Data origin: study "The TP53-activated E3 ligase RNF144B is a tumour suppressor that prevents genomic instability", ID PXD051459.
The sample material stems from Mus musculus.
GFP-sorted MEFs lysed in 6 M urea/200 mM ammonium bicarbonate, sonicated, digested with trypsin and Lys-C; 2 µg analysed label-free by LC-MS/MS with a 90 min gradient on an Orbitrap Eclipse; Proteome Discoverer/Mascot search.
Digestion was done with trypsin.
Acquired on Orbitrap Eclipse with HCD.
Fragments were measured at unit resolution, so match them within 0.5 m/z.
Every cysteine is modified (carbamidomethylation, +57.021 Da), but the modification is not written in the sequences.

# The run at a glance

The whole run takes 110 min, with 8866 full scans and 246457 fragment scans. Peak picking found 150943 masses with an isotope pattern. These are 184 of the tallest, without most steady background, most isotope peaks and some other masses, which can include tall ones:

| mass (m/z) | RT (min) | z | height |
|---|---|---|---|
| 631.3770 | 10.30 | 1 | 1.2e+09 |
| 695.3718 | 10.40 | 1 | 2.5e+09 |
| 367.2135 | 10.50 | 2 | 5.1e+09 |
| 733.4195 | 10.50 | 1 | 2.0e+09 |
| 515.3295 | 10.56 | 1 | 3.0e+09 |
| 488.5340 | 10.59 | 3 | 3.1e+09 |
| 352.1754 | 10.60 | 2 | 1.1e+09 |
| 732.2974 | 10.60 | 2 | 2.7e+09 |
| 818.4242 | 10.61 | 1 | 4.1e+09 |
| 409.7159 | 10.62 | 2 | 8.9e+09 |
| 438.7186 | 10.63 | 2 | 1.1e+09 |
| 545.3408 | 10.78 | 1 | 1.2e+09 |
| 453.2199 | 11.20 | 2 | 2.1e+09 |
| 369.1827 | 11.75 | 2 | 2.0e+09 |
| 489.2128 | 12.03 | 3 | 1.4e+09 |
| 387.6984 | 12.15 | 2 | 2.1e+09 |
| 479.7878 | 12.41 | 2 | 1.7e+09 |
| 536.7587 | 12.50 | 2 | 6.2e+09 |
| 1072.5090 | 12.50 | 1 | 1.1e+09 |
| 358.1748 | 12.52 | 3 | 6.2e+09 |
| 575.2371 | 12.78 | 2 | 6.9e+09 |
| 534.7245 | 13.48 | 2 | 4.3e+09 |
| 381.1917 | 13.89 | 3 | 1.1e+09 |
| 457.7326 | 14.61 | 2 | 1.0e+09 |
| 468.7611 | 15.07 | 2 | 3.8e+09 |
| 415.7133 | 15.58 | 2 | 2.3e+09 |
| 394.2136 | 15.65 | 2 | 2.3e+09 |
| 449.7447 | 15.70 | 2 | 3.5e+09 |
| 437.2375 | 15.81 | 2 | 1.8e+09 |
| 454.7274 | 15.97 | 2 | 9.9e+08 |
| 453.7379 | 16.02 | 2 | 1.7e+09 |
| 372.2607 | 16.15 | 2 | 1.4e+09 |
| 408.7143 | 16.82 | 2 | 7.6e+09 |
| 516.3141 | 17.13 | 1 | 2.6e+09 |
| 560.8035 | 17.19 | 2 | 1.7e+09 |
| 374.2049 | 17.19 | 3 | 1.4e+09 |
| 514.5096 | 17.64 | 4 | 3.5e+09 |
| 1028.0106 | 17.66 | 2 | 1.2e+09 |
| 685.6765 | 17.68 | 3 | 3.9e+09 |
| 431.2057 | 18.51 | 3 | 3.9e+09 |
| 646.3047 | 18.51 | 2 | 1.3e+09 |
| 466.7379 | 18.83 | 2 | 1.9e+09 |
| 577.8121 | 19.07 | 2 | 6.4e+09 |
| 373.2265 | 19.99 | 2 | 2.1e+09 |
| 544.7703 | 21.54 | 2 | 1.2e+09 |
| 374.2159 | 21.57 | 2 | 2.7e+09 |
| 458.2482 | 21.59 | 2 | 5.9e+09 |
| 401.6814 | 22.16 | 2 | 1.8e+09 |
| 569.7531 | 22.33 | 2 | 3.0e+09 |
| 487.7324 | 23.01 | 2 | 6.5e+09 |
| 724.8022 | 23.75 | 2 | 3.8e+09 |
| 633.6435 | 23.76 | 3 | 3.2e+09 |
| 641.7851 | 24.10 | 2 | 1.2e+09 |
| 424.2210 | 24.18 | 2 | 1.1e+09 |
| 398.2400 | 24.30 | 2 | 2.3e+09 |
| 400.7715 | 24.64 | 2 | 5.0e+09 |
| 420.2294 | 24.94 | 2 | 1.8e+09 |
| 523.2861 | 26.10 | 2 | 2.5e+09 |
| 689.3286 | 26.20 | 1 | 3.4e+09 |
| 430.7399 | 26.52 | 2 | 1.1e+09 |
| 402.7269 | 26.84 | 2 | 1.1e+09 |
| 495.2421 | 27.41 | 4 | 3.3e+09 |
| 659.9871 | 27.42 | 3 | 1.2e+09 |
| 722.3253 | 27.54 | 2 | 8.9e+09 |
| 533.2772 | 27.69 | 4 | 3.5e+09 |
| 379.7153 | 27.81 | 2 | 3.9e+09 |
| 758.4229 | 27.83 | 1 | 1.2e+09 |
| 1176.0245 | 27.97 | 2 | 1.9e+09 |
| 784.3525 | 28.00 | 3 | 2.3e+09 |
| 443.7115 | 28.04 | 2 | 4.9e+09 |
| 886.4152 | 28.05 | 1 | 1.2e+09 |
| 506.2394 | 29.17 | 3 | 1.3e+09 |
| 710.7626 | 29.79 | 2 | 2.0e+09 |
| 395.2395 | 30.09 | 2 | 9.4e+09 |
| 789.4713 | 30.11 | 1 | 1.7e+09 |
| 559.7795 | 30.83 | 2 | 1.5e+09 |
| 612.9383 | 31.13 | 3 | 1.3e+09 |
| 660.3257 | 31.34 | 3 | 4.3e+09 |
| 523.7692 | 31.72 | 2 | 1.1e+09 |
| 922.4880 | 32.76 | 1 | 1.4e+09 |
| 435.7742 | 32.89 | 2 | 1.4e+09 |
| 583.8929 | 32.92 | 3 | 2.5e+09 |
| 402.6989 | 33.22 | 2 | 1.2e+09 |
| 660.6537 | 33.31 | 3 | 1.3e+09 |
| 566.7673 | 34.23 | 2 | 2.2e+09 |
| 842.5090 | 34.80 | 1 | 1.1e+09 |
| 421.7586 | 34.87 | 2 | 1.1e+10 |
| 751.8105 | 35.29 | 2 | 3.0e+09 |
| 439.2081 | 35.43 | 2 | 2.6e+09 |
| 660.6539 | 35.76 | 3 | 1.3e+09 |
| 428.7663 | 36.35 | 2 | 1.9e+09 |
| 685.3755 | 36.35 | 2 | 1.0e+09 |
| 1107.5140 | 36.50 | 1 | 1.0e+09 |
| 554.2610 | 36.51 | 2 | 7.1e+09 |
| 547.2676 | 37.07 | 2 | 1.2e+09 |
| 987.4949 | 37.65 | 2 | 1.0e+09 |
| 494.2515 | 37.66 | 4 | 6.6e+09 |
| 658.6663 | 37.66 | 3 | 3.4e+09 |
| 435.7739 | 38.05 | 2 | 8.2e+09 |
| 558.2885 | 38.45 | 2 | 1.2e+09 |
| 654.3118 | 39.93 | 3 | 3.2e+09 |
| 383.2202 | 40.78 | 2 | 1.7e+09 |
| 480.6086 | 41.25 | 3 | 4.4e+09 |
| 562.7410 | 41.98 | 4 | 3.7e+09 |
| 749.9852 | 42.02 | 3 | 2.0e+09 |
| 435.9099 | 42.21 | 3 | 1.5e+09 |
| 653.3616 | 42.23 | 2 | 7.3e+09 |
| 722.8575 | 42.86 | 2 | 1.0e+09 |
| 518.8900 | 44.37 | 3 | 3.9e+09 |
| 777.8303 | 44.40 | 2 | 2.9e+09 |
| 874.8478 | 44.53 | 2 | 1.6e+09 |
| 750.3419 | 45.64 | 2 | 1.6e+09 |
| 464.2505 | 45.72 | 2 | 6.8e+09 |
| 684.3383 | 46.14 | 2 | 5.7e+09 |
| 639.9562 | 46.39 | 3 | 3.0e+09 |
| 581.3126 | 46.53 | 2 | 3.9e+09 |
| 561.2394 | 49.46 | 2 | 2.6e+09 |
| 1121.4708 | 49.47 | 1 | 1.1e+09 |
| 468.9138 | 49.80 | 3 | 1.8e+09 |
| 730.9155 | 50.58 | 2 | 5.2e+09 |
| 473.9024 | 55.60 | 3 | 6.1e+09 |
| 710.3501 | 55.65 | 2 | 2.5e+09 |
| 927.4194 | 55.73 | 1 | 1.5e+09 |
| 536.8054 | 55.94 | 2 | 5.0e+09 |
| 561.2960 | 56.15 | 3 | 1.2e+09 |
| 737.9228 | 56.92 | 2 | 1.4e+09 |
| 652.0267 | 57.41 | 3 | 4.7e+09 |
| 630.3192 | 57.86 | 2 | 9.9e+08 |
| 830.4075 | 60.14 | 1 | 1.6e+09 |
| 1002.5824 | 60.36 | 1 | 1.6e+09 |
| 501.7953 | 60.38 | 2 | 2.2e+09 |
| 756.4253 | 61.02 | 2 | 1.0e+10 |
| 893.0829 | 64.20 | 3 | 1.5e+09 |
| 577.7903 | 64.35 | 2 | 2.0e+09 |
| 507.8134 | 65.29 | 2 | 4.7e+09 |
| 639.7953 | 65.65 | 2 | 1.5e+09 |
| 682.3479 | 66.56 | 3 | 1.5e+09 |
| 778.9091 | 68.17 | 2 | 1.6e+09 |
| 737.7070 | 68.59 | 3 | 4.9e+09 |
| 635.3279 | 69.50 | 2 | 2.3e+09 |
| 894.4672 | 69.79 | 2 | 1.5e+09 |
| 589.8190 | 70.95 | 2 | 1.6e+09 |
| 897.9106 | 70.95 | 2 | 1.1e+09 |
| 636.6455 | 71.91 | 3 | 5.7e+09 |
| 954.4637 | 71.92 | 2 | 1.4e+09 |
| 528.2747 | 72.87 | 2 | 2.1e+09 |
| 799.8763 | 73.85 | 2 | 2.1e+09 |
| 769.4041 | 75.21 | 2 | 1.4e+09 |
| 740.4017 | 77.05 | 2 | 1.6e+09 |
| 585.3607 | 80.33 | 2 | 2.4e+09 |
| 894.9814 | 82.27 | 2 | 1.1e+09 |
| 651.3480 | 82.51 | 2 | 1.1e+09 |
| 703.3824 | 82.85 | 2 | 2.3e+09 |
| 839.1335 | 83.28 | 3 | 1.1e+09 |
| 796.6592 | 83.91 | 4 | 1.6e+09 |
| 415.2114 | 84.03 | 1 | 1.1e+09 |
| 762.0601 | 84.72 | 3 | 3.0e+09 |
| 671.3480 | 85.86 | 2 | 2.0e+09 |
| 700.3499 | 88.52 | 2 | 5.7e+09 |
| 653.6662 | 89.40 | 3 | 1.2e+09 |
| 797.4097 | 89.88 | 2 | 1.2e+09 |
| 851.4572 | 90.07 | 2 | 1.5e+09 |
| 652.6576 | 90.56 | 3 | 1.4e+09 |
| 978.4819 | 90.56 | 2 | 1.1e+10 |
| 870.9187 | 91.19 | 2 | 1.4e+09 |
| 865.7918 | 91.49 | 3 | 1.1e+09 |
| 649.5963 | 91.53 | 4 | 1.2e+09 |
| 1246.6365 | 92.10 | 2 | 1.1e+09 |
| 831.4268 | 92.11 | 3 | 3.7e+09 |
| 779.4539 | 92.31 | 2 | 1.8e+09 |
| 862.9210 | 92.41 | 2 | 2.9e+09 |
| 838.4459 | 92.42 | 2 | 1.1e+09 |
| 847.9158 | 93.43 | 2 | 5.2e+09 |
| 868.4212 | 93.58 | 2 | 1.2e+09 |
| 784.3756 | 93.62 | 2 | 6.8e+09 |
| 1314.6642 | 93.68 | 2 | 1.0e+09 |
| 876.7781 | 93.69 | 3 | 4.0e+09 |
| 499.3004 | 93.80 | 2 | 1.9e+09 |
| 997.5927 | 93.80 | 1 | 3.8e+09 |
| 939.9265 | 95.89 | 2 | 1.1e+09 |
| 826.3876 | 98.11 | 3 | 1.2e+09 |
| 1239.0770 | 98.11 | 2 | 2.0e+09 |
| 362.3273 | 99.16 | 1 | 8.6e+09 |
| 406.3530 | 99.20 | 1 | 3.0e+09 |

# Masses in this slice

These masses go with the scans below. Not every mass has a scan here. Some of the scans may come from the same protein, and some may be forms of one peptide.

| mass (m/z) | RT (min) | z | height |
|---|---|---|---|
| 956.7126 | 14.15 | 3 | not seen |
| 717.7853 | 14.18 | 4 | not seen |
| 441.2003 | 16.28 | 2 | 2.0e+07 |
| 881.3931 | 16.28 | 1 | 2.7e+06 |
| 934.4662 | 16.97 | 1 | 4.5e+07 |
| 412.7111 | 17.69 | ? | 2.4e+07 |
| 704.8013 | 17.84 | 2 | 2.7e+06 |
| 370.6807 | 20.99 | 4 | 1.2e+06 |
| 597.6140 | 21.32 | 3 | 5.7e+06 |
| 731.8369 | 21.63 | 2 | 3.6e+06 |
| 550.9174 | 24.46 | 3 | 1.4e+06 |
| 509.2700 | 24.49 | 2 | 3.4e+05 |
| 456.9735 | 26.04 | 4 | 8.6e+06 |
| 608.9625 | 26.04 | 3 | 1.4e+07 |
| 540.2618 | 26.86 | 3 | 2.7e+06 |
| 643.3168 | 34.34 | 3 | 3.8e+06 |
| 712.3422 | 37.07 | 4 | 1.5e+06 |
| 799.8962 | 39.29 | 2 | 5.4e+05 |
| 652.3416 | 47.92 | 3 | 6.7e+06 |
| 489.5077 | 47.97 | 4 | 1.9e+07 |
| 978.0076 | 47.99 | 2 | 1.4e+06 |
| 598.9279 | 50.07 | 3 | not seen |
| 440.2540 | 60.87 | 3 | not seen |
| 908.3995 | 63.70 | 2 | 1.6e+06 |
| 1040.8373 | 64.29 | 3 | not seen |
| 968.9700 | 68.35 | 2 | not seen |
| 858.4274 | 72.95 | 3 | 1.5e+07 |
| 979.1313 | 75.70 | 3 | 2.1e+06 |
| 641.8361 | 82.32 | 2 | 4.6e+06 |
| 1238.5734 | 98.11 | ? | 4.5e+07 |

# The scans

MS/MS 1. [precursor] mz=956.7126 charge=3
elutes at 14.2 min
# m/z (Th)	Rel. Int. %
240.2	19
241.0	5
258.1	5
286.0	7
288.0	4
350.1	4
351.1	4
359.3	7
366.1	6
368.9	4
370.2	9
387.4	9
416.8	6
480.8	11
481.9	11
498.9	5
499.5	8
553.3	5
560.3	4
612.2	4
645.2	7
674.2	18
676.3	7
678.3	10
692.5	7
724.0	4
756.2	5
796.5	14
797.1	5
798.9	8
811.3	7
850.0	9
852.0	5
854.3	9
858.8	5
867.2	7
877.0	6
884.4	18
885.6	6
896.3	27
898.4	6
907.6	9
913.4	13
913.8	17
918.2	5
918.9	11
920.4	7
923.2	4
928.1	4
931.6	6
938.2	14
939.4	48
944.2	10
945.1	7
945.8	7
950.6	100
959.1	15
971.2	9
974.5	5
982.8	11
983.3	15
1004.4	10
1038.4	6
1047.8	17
Ranked matches:
* EKEEEEEEEDEDASGGDQDQEERR at M+1 [0.99]
Explained peaks:
mz,ion
240.2,b2-H2O
258.1,b2
370.2,b3-NH3
387.4,b3 or b6++
480.8,y7++
645.2,b5
674.2,y12++
756.2,b6-H2O
796.5,y14++ or b13++
854.3,y15++
950.6,prec-H2O+++
983.3,y17++
1004.4,a8
1047.8,y18++

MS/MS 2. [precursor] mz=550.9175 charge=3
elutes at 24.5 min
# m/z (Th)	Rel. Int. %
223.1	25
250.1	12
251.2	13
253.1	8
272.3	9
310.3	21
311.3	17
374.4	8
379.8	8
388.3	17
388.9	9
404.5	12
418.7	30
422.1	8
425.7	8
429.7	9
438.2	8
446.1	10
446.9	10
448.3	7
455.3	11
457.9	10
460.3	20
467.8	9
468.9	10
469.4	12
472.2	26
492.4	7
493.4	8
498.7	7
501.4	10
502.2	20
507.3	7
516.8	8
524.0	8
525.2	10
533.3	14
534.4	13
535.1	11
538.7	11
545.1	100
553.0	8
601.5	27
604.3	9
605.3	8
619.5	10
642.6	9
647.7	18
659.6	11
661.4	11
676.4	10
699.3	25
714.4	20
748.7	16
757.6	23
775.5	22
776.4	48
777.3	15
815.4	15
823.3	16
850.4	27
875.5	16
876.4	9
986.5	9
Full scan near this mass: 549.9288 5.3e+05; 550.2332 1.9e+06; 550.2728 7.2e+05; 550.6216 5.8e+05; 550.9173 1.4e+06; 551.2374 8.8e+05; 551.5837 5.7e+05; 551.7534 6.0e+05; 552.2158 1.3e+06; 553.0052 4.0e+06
Ranked matches:
* HDDSEDHTIEPLSR [0.99]
Explained peaks:
mz,ion
253.1,b2
418.7,b7++
455.3,y4-NH3 or b4
460.3,b8-H2O++
469.4,b8++
472.2,y4
516.8,b9-H2O++
545.1,prec-H2O+++
642.6,y11++
714.4,y6
757.6,y13++
815.4,y7

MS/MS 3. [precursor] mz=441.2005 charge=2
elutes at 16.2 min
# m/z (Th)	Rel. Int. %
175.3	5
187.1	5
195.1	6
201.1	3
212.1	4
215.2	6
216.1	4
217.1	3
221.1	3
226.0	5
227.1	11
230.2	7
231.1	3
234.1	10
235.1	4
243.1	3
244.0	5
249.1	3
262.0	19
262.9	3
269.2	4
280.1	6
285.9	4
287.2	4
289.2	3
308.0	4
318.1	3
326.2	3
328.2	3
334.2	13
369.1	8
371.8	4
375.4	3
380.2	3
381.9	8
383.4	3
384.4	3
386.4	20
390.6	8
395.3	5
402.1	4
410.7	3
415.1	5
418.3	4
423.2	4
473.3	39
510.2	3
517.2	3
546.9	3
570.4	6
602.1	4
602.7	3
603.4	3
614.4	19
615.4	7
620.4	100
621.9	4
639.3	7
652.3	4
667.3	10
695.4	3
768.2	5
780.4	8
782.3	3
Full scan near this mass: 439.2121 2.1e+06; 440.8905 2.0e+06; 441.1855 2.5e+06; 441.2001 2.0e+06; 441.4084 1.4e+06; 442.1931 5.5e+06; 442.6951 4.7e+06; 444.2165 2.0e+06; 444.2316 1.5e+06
Ranked matches:
* TCFSPNR [0.95]
Explained peaks:
mz,ion
175.3,y1
234.1,a2
244.0,b2-H2O
262.0,b2
289.2,y2
386.4,y3
473.3,y4
620.4,y5
780.4,y6

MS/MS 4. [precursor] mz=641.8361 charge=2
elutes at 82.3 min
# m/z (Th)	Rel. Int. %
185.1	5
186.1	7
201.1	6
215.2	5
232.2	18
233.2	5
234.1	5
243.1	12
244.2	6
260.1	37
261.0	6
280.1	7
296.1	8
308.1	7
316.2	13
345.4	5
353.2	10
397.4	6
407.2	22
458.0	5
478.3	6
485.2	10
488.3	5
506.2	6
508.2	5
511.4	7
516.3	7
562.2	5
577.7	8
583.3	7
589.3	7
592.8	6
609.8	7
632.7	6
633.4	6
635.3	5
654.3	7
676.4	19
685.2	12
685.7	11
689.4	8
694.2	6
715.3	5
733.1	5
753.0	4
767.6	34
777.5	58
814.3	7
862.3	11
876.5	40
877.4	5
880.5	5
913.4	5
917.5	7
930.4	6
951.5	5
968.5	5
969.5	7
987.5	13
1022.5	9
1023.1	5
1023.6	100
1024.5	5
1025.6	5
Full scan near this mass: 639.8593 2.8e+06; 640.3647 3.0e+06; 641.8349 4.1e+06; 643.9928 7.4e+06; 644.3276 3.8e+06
Ranked matches:
* VCFVTSMLIGR [0.99]
Explained peaks:
mz,ion
215.2,y2-NH3
232.2,y2 or a2
243.1,b2-NH3
260.1,b2
345.4,y3
407.2,b3
478.3,a4
488.3,b4-H2O
506.2,b4
676.4,y6
777.5,y7
876.5,y8
877.4,y8 13C
1023.6,y9
1024.5,y9 13C

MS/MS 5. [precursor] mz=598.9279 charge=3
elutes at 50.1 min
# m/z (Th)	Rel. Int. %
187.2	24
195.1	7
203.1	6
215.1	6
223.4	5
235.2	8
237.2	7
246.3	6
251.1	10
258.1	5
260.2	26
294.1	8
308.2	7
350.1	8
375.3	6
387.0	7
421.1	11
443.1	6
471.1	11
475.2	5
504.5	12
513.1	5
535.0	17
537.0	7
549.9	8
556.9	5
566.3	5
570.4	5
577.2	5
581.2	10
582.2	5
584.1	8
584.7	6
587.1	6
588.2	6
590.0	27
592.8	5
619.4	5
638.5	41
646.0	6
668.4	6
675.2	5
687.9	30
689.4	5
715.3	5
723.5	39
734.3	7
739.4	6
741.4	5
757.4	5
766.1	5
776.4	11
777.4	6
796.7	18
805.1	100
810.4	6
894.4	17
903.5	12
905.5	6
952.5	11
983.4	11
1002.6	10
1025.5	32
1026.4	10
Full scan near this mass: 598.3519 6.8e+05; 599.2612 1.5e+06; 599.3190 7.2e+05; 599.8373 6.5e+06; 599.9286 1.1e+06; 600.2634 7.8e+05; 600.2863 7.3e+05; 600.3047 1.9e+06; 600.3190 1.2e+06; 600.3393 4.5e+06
Ranked matches:
* GEYAVHIMCDDEDIK [0.99]
Explained peaks:
mz,ion
187.2,b2
260.2,y2
350.1,b3
375.3,y3
421.1,b4
504.5,y4 or y8-H2O++
619.4,y5
638.5,y10++
687.9,y11++
723.5,y12++
734.3,y6
805.1,y13++
894.4,y7
1025.5,y8
1026.4,y8 13C

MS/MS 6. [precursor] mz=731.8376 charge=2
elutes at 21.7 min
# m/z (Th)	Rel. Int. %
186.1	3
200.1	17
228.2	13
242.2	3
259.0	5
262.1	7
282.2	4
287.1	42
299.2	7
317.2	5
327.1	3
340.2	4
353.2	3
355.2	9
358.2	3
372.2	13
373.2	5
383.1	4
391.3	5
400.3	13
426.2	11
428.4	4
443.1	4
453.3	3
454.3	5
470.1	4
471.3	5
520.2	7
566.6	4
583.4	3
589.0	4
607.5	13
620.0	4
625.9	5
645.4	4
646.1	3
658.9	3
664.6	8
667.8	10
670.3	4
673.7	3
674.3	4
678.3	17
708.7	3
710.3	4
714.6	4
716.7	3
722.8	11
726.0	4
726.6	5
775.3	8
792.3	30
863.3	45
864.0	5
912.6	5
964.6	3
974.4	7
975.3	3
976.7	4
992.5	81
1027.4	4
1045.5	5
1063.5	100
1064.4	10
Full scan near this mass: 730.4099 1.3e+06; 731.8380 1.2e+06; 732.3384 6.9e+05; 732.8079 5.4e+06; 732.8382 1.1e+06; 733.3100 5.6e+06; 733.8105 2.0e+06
Ranked matches:
* TANLAEANASEEDK [0.99]
Explained peaks:
mz,ion
259.0,a3
262.1,y2
287.1,b3
372.2,a4
383.1,b4-NH3
391.3,y3
400.3,b4
453.3,b5-H2O
454.3,b5-NH3
471.3,b5
520.2,y4
583.4,b6-NH3
607.5,y5
678.3,y6
722.8,prec-H2O++
775.3,y7-NH3
792.3,y7
863.3,y8
974.4,y9-H2O
975.3,y9-H2O 13C
992.5,y9
1045.5,y10-H2O
1063.5,y10
1064.4,y10 13C

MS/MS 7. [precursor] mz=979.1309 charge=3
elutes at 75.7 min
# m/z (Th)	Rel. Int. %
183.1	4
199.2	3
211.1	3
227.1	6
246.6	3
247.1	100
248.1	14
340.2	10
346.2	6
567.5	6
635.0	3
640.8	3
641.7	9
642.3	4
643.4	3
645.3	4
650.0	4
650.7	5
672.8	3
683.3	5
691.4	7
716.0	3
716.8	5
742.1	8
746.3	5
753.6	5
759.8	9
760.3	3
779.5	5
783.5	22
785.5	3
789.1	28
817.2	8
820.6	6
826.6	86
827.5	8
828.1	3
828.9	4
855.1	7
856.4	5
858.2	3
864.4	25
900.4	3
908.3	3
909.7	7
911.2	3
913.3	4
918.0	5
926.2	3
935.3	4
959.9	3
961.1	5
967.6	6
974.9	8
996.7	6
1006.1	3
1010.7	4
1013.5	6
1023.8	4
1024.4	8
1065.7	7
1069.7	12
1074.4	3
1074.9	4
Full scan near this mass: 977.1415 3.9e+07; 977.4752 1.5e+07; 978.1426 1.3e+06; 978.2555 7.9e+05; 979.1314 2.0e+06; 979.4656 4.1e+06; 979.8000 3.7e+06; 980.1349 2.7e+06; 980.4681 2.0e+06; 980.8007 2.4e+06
Ranked matches:
* IPEINSSDMSAHVTSPSGHVTEAEIVPM [0.99]
Explained peaks:
mz,ion
211.1,b2
247.1,y2
340.2,b3
346.2,y3
641.7,b12++
759.8,b22+++
783.5,b23+++
785.5,b15++
826.6,b24+++
856.4,b8
864.4,b25+++
1024.4,b20++

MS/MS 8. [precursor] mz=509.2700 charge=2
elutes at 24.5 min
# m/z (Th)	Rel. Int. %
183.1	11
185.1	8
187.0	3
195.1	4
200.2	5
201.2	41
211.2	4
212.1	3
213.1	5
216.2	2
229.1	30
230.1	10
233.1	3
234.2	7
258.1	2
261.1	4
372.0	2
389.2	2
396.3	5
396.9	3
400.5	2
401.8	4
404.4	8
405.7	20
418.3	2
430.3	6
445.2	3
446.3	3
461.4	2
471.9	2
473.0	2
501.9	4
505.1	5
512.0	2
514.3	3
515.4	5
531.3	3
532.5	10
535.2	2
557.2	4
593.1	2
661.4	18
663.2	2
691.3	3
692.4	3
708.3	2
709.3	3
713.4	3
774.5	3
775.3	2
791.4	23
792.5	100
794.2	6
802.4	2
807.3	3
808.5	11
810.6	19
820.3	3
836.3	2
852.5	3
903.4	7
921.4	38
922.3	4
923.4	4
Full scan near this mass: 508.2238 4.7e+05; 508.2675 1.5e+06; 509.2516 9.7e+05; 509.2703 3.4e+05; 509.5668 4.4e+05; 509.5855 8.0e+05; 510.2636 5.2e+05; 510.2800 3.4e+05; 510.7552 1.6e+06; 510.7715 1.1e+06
Ranked matches: no peptide assigned

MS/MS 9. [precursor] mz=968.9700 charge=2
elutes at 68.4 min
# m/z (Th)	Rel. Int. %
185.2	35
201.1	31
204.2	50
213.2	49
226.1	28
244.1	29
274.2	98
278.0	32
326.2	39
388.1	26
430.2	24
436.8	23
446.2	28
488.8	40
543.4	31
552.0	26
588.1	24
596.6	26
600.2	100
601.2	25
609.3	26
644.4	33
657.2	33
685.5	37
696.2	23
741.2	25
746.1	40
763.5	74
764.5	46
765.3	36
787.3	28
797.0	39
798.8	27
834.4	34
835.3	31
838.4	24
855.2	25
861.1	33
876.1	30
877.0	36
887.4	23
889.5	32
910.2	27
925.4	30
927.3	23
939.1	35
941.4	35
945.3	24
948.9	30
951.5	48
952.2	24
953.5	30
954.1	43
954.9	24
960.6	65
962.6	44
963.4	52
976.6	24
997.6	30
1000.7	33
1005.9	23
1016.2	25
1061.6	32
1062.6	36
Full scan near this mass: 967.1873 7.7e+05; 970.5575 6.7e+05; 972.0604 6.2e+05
Ranked matches:
* TGDYNPDLVQAYGPGLEK [0.99]
Explained peaks:
mz,ion
274.2,b3
446.2,y4
543.4,y5
588.1,y11++
600.2,y6
601.2,y6 13C
763.5,y7 or b7
834.4,y8
962.6,y9
1061.6,y10

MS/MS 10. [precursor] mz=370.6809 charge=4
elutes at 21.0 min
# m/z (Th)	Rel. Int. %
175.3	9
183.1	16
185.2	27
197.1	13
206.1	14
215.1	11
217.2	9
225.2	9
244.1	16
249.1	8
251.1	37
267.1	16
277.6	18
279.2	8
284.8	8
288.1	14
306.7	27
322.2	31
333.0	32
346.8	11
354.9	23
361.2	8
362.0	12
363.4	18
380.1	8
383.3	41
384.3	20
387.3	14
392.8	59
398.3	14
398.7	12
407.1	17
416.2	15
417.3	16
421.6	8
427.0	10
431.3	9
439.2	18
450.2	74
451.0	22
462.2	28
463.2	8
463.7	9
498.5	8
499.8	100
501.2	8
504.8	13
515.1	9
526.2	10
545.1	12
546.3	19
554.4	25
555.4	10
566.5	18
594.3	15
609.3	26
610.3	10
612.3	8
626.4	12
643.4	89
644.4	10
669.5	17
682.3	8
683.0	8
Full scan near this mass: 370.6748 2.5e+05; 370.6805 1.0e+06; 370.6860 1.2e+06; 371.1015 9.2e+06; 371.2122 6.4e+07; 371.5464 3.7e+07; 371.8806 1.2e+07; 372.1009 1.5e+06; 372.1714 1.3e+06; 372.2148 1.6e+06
Ranked matches:
* EASHELMQHELR [0.99]
Explained peaks:
mz,ion
175.3,y1
183.1,b2-H2O
288.1,y2 or b3
407.1,b4-H2O or y6++
417.3,y3
463.7,b8++ or y7++
554.4,y4
555.4,y4 13C
682.3,y5

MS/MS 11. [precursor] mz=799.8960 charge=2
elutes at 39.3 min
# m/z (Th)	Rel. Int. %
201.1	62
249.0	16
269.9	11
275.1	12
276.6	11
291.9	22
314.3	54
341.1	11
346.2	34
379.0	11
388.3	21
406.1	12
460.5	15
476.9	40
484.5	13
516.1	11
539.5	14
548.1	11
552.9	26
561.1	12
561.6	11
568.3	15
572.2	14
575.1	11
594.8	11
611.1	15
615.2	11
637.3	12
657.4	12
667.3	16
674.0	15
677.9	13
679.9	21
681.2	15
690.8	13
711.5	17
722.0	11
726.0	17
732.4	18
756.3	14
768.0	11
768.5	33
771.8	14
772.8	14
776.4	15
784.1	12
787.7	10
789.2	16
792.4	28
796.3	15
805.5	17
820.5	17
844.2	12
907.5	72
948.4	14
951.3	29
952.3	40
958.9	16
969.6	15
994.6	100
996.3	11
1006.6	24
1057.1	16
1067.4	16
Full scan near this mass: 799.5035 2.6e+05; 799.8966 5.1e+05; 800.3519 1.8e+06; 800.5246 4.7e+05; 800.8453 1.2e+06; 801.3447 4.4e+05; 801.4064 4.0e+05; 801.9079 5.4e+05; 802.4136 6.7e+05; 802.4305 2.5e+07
Ranked matches:
* SLIYQSSGNTAMAQK [0.99]
Explained peaks:
mz,ion
201.1,b2
275.1,y2
314.3,b3
346.2,y3
548.1,y5
756.3,y14++
820.5,y8
907.5,y9
994.6,y10

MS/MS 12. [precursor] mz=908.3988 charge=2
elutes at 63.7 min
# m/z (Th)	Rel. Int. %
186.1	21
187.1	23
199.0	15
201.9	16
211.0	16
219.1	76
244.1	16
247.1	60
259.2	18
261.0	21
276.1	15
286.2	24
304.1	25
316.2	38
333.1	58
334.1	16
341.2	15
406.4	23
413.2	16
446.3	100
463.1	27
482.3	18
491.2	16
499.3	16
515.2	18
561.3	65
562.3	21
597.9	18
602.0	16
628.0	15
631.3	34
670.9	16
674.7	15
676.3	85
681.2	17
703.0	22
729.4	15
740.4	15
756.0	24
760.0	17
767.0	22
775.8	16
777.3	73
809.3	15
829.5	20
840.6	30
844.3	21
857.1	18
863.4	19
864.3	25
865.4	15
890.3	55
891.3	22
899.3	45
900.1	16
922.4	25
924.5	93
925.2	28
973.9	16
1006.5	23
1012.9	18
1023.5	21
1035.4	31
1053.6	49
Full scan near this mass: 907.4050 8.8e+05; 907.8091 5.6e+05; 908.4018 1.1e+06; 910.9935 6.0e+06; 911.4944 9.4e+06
Ranked matches:
* VFGEESNEFTN[Deamidated]DLGEK [0.98]
Explained peaks:
mz,ion
219.1,a2
247.1,b2
276.1,y2
286.2,b3-H2O
304.1,b3
333.1,y3
446.3,y4
561.3,y5
562.3,b5
631.3,b6-H2O
676.3,y6
777.3,y7
899.3,prec-H2O++
924.5,y8
1053.6,y9

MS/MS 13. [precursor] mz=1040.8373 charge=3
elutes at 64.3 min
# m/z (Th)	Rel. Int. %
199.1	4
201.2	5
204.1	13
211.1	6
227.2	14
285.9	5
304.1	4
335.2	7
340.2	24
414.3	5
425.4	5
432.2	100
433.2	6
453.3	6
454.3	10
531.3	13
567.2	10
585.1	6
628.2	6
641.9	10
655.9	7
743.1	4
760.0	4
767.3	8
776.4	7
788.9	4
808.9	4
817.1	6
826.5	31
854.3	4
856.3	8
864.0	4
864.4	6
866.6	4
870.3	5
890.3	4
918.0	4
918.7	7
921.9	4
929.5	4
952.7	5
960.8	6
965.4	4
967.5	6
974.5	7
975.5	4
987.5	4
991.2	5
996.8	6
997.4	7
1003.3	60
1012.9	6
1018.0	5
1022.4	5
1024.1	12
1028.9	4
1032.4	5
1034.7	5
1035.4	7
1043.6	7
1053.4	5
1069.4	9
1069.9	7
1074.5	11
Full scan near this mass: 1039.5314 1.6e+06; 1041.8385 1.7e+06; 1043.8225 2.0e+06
Relative to scan 7, the neutral mass is about 185.12 Da heavier. The peaks in common include scan 7's b2, b3, b8, b12++ and b24+++. Moved by the same mass: scan 7's y2 to 432.2 (y4 here), y3 to 531.3 (y5 here).
Ranked matches:
* IPEINSSDMSAHVTSPSGHVTEAEIVPMGK [0.99]
Explained peaks:
mz,ion
204.1,y2
211.1,b2
227.2,b4++
335.2,y3
340.2,b3
432.2,y4
433.2,y4 13C
453.3,b4
531.3,y5
567.2,b5
641.9,b12++
767.3,y15-H2O++
826.5,b24+++
856.3,b8
974.5,b19++
987.5,b9
1003.3,y29+++
1024.1,y20++ or b20++

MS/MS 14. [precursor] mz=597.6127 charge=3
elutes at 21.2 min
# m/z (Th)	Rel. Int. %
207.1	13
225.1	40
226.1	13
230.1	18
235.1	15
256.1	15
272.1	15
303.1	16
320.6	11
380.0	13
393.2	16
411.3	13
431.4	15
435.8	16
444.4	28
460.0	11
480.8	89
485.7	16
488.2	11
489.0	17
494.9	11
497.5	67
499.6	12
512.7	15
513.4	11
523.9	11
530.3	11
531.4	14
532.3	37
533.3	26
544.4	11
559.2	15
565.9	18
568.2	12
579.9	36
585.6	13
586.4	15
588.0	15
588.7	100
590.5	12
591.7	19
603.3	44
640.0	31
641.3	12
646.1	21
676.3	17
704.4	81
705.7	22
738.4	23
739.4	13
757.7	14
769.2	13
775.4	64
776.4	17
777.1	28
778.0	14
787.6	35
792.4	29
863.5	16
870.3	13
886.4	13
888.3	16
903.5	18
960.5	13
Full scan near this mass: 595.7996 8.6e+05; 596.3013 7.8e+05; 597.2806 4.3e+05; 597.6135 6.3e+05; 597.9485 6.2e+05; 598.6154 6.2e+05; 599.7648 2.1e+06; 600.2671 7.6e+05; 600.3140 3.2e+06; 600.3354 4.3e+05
Ranked matches:
* SHPACSFTQATATQGAR [0.99]
Explained peaks:
mz,ion
207.1,b2-H2O
225.1,b2
303.1,y3
320.6,b6++
393.2,b4
431.4,y4
532.3,y5
544.4,b10++
591.7,prec-H2O+++
603.3,y6
704.4,y7
775.4,y8
776.4,y8 13C
870.3,b8-H2O
888.3,b8
903.5,y9

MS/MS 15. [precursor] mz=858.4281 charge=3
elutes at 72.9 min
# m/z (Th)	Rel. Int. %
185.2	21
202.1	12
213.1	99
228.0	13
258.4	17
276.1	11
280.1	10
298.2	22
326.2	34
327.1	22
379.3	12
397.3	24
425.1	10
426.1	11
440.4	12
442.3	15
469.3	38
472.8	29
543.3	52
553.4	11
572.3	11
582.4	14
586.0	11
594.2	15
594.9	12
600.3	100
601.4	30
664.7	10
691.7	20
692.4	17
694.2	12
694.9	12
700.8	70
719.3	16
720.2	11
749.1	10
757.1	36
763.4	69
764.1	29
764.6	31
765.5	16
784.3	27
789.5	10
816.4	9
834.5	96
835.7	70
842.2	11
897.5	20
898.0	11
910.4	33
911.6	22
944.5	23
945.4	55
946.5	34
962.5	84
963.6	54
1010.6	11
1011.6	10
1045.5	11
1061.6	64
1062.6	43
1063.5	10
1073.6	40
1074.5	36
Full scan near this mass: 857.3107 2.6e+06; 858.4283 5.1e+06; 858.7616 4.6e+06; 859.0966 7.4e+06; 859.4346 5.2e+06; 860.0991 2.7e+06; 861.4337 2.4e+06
Relative to scan 9, the neutral mass is about 636.34 Da heavier. The peaks in common include scan 9's y5, y6, y8, y9 and y10. Shifted by that mass: scan 9's b3 to 910.4 (b9 here).
Ranked matches:
* AFIHPATGDYNPDLVQAYGPGLEK [0.99]
Explained peaks:
mz,ion
276.1,y2
469.3,b4
543.3,y5
582.4,y6-H2O
594.2,b11++
600.3,y6
601.4,y6 13C
694.2,y13++
700.8,b13++
757.1,b14++
763.4,y7
816.4,y8-H2O
834.5,y8
910.4,b9
911.6,b9 13C
944.5,y9-H2O
962.5,y9
963.6,y9 13C
1045.5,a10
1061.6,y10
1062.6,y10 13C
1073.6,b10

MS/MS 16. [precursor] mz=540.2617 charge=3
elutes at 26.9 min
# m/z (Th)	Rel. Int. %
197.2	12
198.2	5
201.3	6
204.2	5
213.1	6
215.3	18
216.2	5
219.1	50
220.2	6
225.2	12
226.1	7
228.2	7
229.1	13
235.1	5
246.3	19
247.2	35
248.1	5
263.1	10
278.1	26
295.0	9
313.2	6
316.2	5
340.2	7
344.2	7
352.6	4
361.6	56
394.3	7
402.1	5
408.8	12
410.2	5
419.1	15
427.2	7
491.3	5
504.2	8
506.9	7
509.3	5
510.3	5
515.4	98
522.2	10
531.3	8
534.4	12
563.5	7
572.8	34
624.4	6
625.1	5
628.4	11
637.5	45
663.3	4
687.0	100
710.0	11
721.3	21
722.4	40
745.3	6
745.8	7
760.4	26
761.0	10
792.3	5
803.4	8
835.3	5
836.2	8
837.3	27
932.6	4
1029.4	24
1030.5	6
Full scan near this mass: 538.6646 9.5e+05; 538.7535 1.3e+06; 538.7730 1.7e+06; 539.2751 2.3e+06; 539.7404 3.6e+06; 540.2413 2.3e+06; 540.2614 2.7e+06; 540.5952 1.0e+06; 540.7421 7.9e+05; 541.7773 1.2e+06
Ranked matches:
* VFVEDPEGNKEEAR [0.99]
Explained peaks:
mz,ion
219.1,a2
228.2,y2-H2O
229.1,b2-H2O or y2-NH3
246.3,y2
247.2,b2
408.8,b7++
504.2,y4
515.4,y9++
534.4,prec-H2O+++
572.8,y10++
628.4,y11-H2O++
637.5,y11++
687.0,y12++
760.4,y13++
803.4,y7
932.6,y8
1029.4,y9
1030.5,y9 13C

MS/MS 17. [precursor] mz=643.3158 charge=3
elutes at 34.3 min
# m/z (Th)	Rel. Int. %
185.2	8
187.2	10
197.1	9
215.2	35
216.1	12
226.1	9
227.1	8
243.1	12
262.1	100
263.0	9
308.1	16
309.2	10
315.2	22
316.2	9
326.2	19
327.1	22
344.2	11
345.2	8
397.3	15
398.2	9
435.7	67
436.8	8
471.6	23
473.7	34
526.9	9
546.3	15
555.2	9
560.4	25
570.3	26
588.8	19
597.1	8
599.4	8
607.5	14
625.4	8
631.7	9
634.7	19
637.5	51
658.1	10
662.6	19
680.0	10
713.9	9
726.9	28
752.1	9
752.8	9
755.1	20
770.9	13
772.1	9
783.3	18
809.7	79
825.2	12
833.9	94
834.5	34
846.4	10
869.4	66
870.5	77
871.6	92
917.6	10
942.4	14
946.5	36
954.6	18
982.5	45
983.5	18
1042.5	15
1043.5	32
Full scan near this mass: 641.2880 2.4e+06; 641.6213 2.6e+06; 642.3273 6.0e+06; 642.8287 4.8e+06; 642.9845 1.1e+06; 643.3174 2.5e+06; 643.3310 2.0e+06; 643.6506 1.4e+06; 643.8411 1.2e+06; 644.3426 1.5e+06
Ranked matches:
* RLQGDANNLHGFEVDSR [0.99]
Explained peaks:
mz,ion
262.1,y2
435.7,b8++
473.7,y8++
560.4,b10++
570.3,b5
588.8,b11++
637.5,prec-H2O+++
662.6,b12++
680.0,y12++
726.9,b13++
833.9,b15++
869.4,b8
946.5,y8
982.5,b9
983.5,b9 13C

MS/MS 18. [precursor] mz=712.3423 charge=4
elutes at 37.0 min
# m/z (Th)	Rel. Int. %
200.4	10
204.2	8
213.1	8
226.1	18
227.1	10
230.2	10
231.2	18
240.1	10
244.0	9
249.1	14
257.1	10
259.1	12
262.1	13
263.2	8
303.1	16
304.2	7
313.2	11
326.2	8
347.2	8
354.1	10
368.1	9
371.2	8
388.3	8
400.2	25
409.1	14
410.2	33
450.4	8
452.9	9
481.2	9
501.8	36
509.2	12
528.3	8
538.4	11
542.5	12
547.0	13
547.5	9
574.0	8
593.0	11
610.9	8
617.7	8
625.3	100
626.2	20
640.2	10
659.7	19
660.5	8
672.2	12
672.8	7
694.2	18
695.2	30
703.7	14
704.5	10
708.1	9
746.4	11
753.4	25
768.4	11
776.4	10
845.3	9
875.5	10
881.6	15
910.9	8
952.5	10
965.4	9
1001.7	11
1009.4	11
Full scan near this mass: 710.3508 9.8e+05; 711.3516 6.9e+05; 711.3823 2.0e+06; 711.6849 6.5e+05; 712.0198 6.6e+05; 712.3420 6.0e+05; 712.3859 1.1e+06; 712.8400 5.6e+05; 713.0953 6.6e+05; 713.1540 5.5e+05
Ranked matches:
* EFENPEVPREEQQPQQQQPQPQR [0.99]
Explained peaks:
mz,ion
249.1,a2
259.1,b2-H2O
303.1,y2
313.2,y5++
400.2,y3
528.3,y4
617.7,y10++
625.3,y5
626.2,y5 13C
672.8,y11-H2O++
708.1,prec-H2O++++
753.4,y6
845.3,b7
1001.7,y16++
1009.4,y8

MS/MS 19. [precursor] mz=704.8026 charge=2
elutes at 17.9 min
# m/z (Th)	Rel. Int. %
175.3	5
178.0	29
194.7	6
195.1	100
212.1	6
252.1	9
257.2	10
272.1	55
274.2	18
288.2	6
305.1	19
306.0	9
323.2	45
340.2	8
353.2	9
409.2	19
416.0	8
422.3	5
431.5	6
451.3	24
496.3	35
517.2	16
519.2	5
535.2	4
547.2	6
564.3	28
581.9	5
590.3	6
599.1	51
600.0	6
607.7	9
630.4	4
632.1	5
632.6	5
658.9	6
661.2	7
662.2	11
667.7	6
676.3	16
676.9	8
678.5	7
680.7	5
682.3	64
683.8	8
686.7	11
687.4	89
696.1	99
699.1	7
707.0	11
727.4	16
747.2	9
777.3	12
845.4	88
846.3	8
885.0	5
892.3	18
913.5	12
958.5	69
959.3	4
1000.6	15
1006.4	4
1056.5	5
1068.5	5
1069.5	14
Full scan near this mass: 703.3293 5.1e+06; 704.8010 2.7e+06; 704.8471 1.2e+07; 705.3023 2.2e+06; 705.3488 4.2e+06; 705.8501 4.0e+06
Ranked matches:
* RCVMDDDNEVR [0.99]
Explained peaks:
mz,ion
257.2,y2-NH3
274.2,y2
416.0,b3
517.2,y4
519.2,a4
547.2,b4
662.2,b5
696.1,prec-H2O++
747.2,y6
777.3,b6
892.3,b7
1006.4,b8

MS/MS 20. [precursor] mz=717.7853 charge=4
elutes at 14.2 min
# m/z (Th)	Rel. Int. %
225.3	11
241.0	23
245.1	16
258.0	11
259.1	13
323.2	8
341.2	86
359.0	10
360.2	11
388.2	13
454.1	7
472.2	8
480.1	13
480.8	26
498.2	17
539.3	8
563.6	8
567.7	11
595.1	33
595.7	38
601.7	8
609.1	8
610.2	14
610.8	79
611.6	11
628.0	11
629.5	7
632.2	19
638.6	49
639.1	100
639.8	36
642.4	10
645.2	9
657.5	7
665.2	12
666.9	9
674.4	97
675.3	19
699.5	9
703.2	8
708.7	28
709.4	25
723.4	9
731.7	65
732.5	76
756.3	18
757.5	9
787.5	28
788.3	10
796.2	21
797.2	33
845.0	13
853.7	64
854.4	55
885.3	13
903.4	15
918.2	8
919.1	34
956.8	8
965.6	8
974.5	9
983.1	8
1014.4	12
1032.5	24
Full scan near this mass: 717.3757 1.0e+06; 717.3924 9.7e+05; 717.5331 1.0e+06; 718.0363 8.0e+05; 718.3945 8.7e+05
Ranked matches:
* EKEEEEEEEDEDASGGDQDQEERR at M+1 [0.98]
Explained peaks:
mz,ion
241.0,b2-NH3
258.0,b2
323.2,b5++
480.8,y7++
498.2,b4-H2O
638.6,b10++ or y11++
645.2,b5
674.4,y12++
703.2,b11++
731.7,y13++
756.3,b6-H2O
757.5,b6-H2O 13C
787.5,b13-H2O++ or y14-H2O++
796.2,b13++ or y14++
845.0,y15-H2O++
853.7,y15++
885.3,b7-H2O
903.4,b7
918.2,y16++
983.1,y17++
1014.4,b8-H2O
1032.5,b8

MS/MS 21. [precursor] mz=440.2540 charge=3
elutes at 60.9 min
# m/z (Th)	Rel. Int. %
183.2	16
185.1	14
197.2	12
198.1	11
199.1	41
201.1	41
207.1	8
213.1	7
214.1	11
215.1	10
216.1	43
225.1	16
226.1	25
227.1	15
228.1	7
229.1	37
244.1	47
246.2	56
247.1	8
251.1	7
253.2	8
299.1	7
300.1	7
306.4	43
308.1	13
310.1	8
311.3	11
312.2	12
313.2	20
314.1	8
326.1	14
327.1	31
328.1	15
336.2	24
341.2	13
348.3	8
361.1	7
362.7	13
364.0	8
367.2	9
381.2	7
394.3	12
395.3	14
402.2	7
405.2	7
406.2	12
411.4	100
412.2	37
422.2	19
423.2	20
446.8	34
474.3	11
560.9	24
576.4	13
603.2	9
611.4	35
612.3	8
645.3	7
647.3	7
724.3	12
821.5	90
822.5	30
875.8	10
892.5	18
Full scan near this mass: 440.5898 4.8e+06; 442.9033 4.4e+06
Ranked matches:
* VVDLAPLHLDAR [0.99]
Explained peaks:
mz,ion
199.1,b2
246.2,y2
306.4,y5++
336.2,y9+++
361.1,y3
362.7,y6++
411.4,y7++
423.2,b8++
446.8,y8++
474.3,y4
560.9,y10++
611.4,y5
612.3,y5 13C
724.3,y6
821.5,y7
822.5,y7 13C
892.5,y8

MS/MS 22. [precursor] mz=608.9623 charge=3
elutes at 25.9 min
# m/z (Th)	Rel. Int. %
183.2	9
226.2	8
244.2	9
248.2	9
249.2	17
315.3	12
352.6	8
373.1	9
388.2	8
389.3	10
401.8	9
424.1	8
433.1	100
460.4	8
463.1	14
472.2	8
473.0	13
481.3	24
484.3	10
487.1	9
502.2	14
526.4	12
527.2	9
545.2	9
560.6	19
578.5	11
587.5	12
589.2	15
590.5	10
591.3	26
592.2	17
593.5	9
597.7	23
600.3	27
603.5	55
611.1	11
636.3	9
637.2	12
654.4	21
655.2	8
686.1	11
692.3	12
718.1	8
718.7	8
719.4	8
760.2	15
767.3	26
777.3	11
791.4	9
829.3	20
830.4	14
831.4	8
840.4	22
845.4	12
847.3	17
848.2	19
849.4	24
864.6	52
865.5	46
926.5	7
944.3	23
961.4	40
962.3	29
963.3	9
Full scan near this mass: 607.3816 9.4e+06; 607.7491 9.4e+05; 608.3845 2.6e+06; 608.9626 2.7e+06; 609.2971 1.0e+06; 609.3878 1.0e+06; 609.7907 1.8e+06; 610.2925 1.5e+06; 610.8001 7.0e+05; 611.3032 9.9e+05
Ranked matches:
* KDEESGGGSNPLQHLEK [0.99]
Explained peaks:
mz,ion
244.2,b2
352.6,b7++
373.1,b3
389.3,y3
424.1,b9++
433.1,y7++
472.2,b10-H2O++
502.2,b4
526.4,y4
589.2,b5
654.4,y5
655.2,y5 13C
718.7,b14++
791.4,y15++
847.3,b9
849.4,y16++
864.6,y7
961.4,b10
962.3,b10 13C

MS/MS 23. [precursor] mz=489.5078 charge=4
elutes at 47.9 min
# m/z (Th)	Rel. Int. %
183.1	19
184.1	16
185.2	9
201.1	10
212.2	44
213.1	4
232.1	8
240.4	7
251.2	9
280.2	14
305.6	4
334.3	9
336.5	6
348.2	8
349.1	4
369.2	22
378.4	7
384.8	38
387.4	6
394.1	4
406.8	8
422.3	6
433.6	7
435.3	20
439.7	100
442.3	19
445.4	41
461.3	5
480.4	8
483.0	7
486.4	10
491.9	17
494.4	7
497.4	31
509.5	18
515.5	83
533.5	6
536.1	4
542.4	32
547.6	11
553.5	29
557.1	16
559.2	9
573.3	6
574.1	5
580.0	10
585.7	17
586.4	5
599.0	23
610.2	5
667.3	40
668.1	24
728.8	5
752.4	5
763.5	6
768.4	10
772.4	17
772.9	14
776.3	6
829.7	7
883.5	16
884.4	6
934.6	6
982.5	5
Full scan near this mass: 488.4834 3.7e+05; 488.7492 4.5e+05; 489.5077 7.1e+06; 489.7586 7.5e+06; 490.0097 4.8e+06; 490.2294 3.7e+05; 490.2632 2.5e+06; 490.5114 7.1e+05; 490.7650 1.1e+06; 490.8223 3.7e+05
Ranked matches:
* EAPNPIHLTVDTGLQHGR [0.99]
Explained peaks:
mz,ion
183.1,b2-H2O
201.1,b2
232.1,y2
280.2,b3-H2O
334.3,y6++
369.2,y3
384.8,y7++
442.3,y8++
445.4,y12+++
491.9,y9++
497.4,y4
509.5,b5 or y14-H2O+++
515.5,y14+++
542.4,y10++
553.5,y15+++
599.0,y11++
610.2,y5
667.3,y6
768.4,y7
772.4,y14++
829.7,y15++
883.5,y8
884.4,y8 13C
982.5,y9

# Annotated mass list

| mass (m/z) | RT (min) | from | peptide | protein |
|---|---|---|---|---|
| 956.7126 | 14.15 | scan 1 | EKEEEEEEEDEDASGGDQDQEERR at M+1 | Rad21 |
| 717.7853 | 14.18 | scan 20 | EKEEEEEEEDEDASGGDQDQEERR at M+1 | Rad21 |
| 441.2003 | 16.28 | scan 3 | TCFSPNR | Eif3f |
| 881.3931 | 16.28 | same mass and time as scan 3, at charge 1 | TCFSPNR | Eif3f |
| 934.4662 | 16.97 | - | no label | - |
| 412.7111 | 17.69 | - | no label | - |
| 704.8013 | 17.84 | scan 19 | RCVMDDDNEVR | Copg1 |
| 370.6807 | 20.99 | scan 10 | EASHELMQHELR | Rbbp6 |
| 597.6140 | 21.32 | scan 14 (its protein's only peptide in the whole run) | SHPACSFTQATATQGAR | Adat3 (rests on one peptide) |
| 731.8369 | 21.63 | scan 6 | TANLAEANASEEDK | Rbbp6 |
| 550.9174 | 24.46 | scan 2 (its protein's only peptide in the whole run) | HDDSEDHTIEPLSR | Zfp185 (rests on one peptide) |
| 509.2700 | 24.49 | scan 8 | no label | - |
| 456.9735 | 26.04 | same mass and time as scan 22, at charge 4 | KDEESGGGSNPLQHLEK | Copg1 |
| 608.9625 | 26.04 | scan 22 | KDEESGGGSNPLQHLEK | Copg1 |
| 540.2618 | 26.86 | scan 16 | VFVEDPEGNKEEAR | Flnb |
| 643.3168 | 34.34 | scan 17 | RLQGDANNLHGFEVDSR | Polr2h |
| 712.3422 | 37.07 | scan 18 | EFENPEVPREEQQPQQQQPQPQR | Rad21 |
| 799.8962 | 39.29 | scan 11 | SLIYQSSGNTAMAQK | Gtf3c3 |
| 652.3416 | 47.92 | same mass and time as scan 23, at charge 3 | EAPNPIHLTVDTGLQHGR | Eif3f |
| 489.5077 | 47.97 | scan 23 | EAPNPIHLTVDTGLQHGR | Eif3f |
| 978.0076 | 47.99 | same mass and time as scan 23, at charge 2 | EAPNPIHLTVDTGLQHGR | Eif3f |
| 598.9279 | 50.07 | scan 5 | GEYAVHIMCDDEDIK | Flnb |
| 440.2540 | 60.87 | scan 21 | VVDLAPLHLDAR | Gtf3c3 |
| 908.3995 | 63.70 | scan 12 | VFGEESNEFTN[Deamidated]DLGEK | Inpp1 |
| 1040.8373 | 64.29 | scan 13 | IPEINSSDMSAHVTSPSGHVTEAEIVPMGK | Flnb |
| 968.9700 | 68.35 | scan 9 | TGDYNPDLVQAYGPGLEK | Flnb |
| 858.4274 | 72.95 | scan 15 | AFIHPATGDYNPDLVQAYGPGLEK | Flnb |
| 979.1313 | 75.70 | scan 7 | IPEINSSDMSAHVTSPSGHVTEAEIVPM | Flnb |
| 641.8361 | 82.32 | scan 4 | VCFVTSMLIGR | Peg10 |
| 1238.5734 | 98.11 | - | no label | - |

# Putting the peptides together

- Scans 1, 18 and 20: 2 peptides of Double-strand-break repair protein rad21 homolog (Rad21, Q61550). These scans cover residues 419-441 and 536-559 of its 635 residues.
- Scans 3 and 23: 2 peptides of Eukaryotic translation initiation factor 3 subunit F (Eif3f, Q9DCH4). These scans cover residues 197-214 and 259-265 of its 361 residues.
- Scans 5, 7, 9, 13, 15 and 16: 6 peptides of Filamin-B (Flnb, Q80X90). These scans cover residues 291-304, 614-628, 634-657 and 2121-2150 of its 2602 residues.
- Scans 6 and 10: 2 peptides of E3 ubiquitin-protein ligase RBBP6 (Rbbp6, P97868). These scans cover residues 117-130 and 1380-1391 of its 1790 residues.
- Scans 11 and 21: 2 peptides of General transcription factor IIIC, polypeptide 3 (Gtf3c3, Q3TMP1). These scans cover residues 478-489 and 860-874 of its 882 residues.
- Scans 19 and 22: 2 peptides of Coatomer subunit gamma-1 (Copg1, Q9QZE5). These scans cover residues 8-24 and 515-525 of its 874 residues.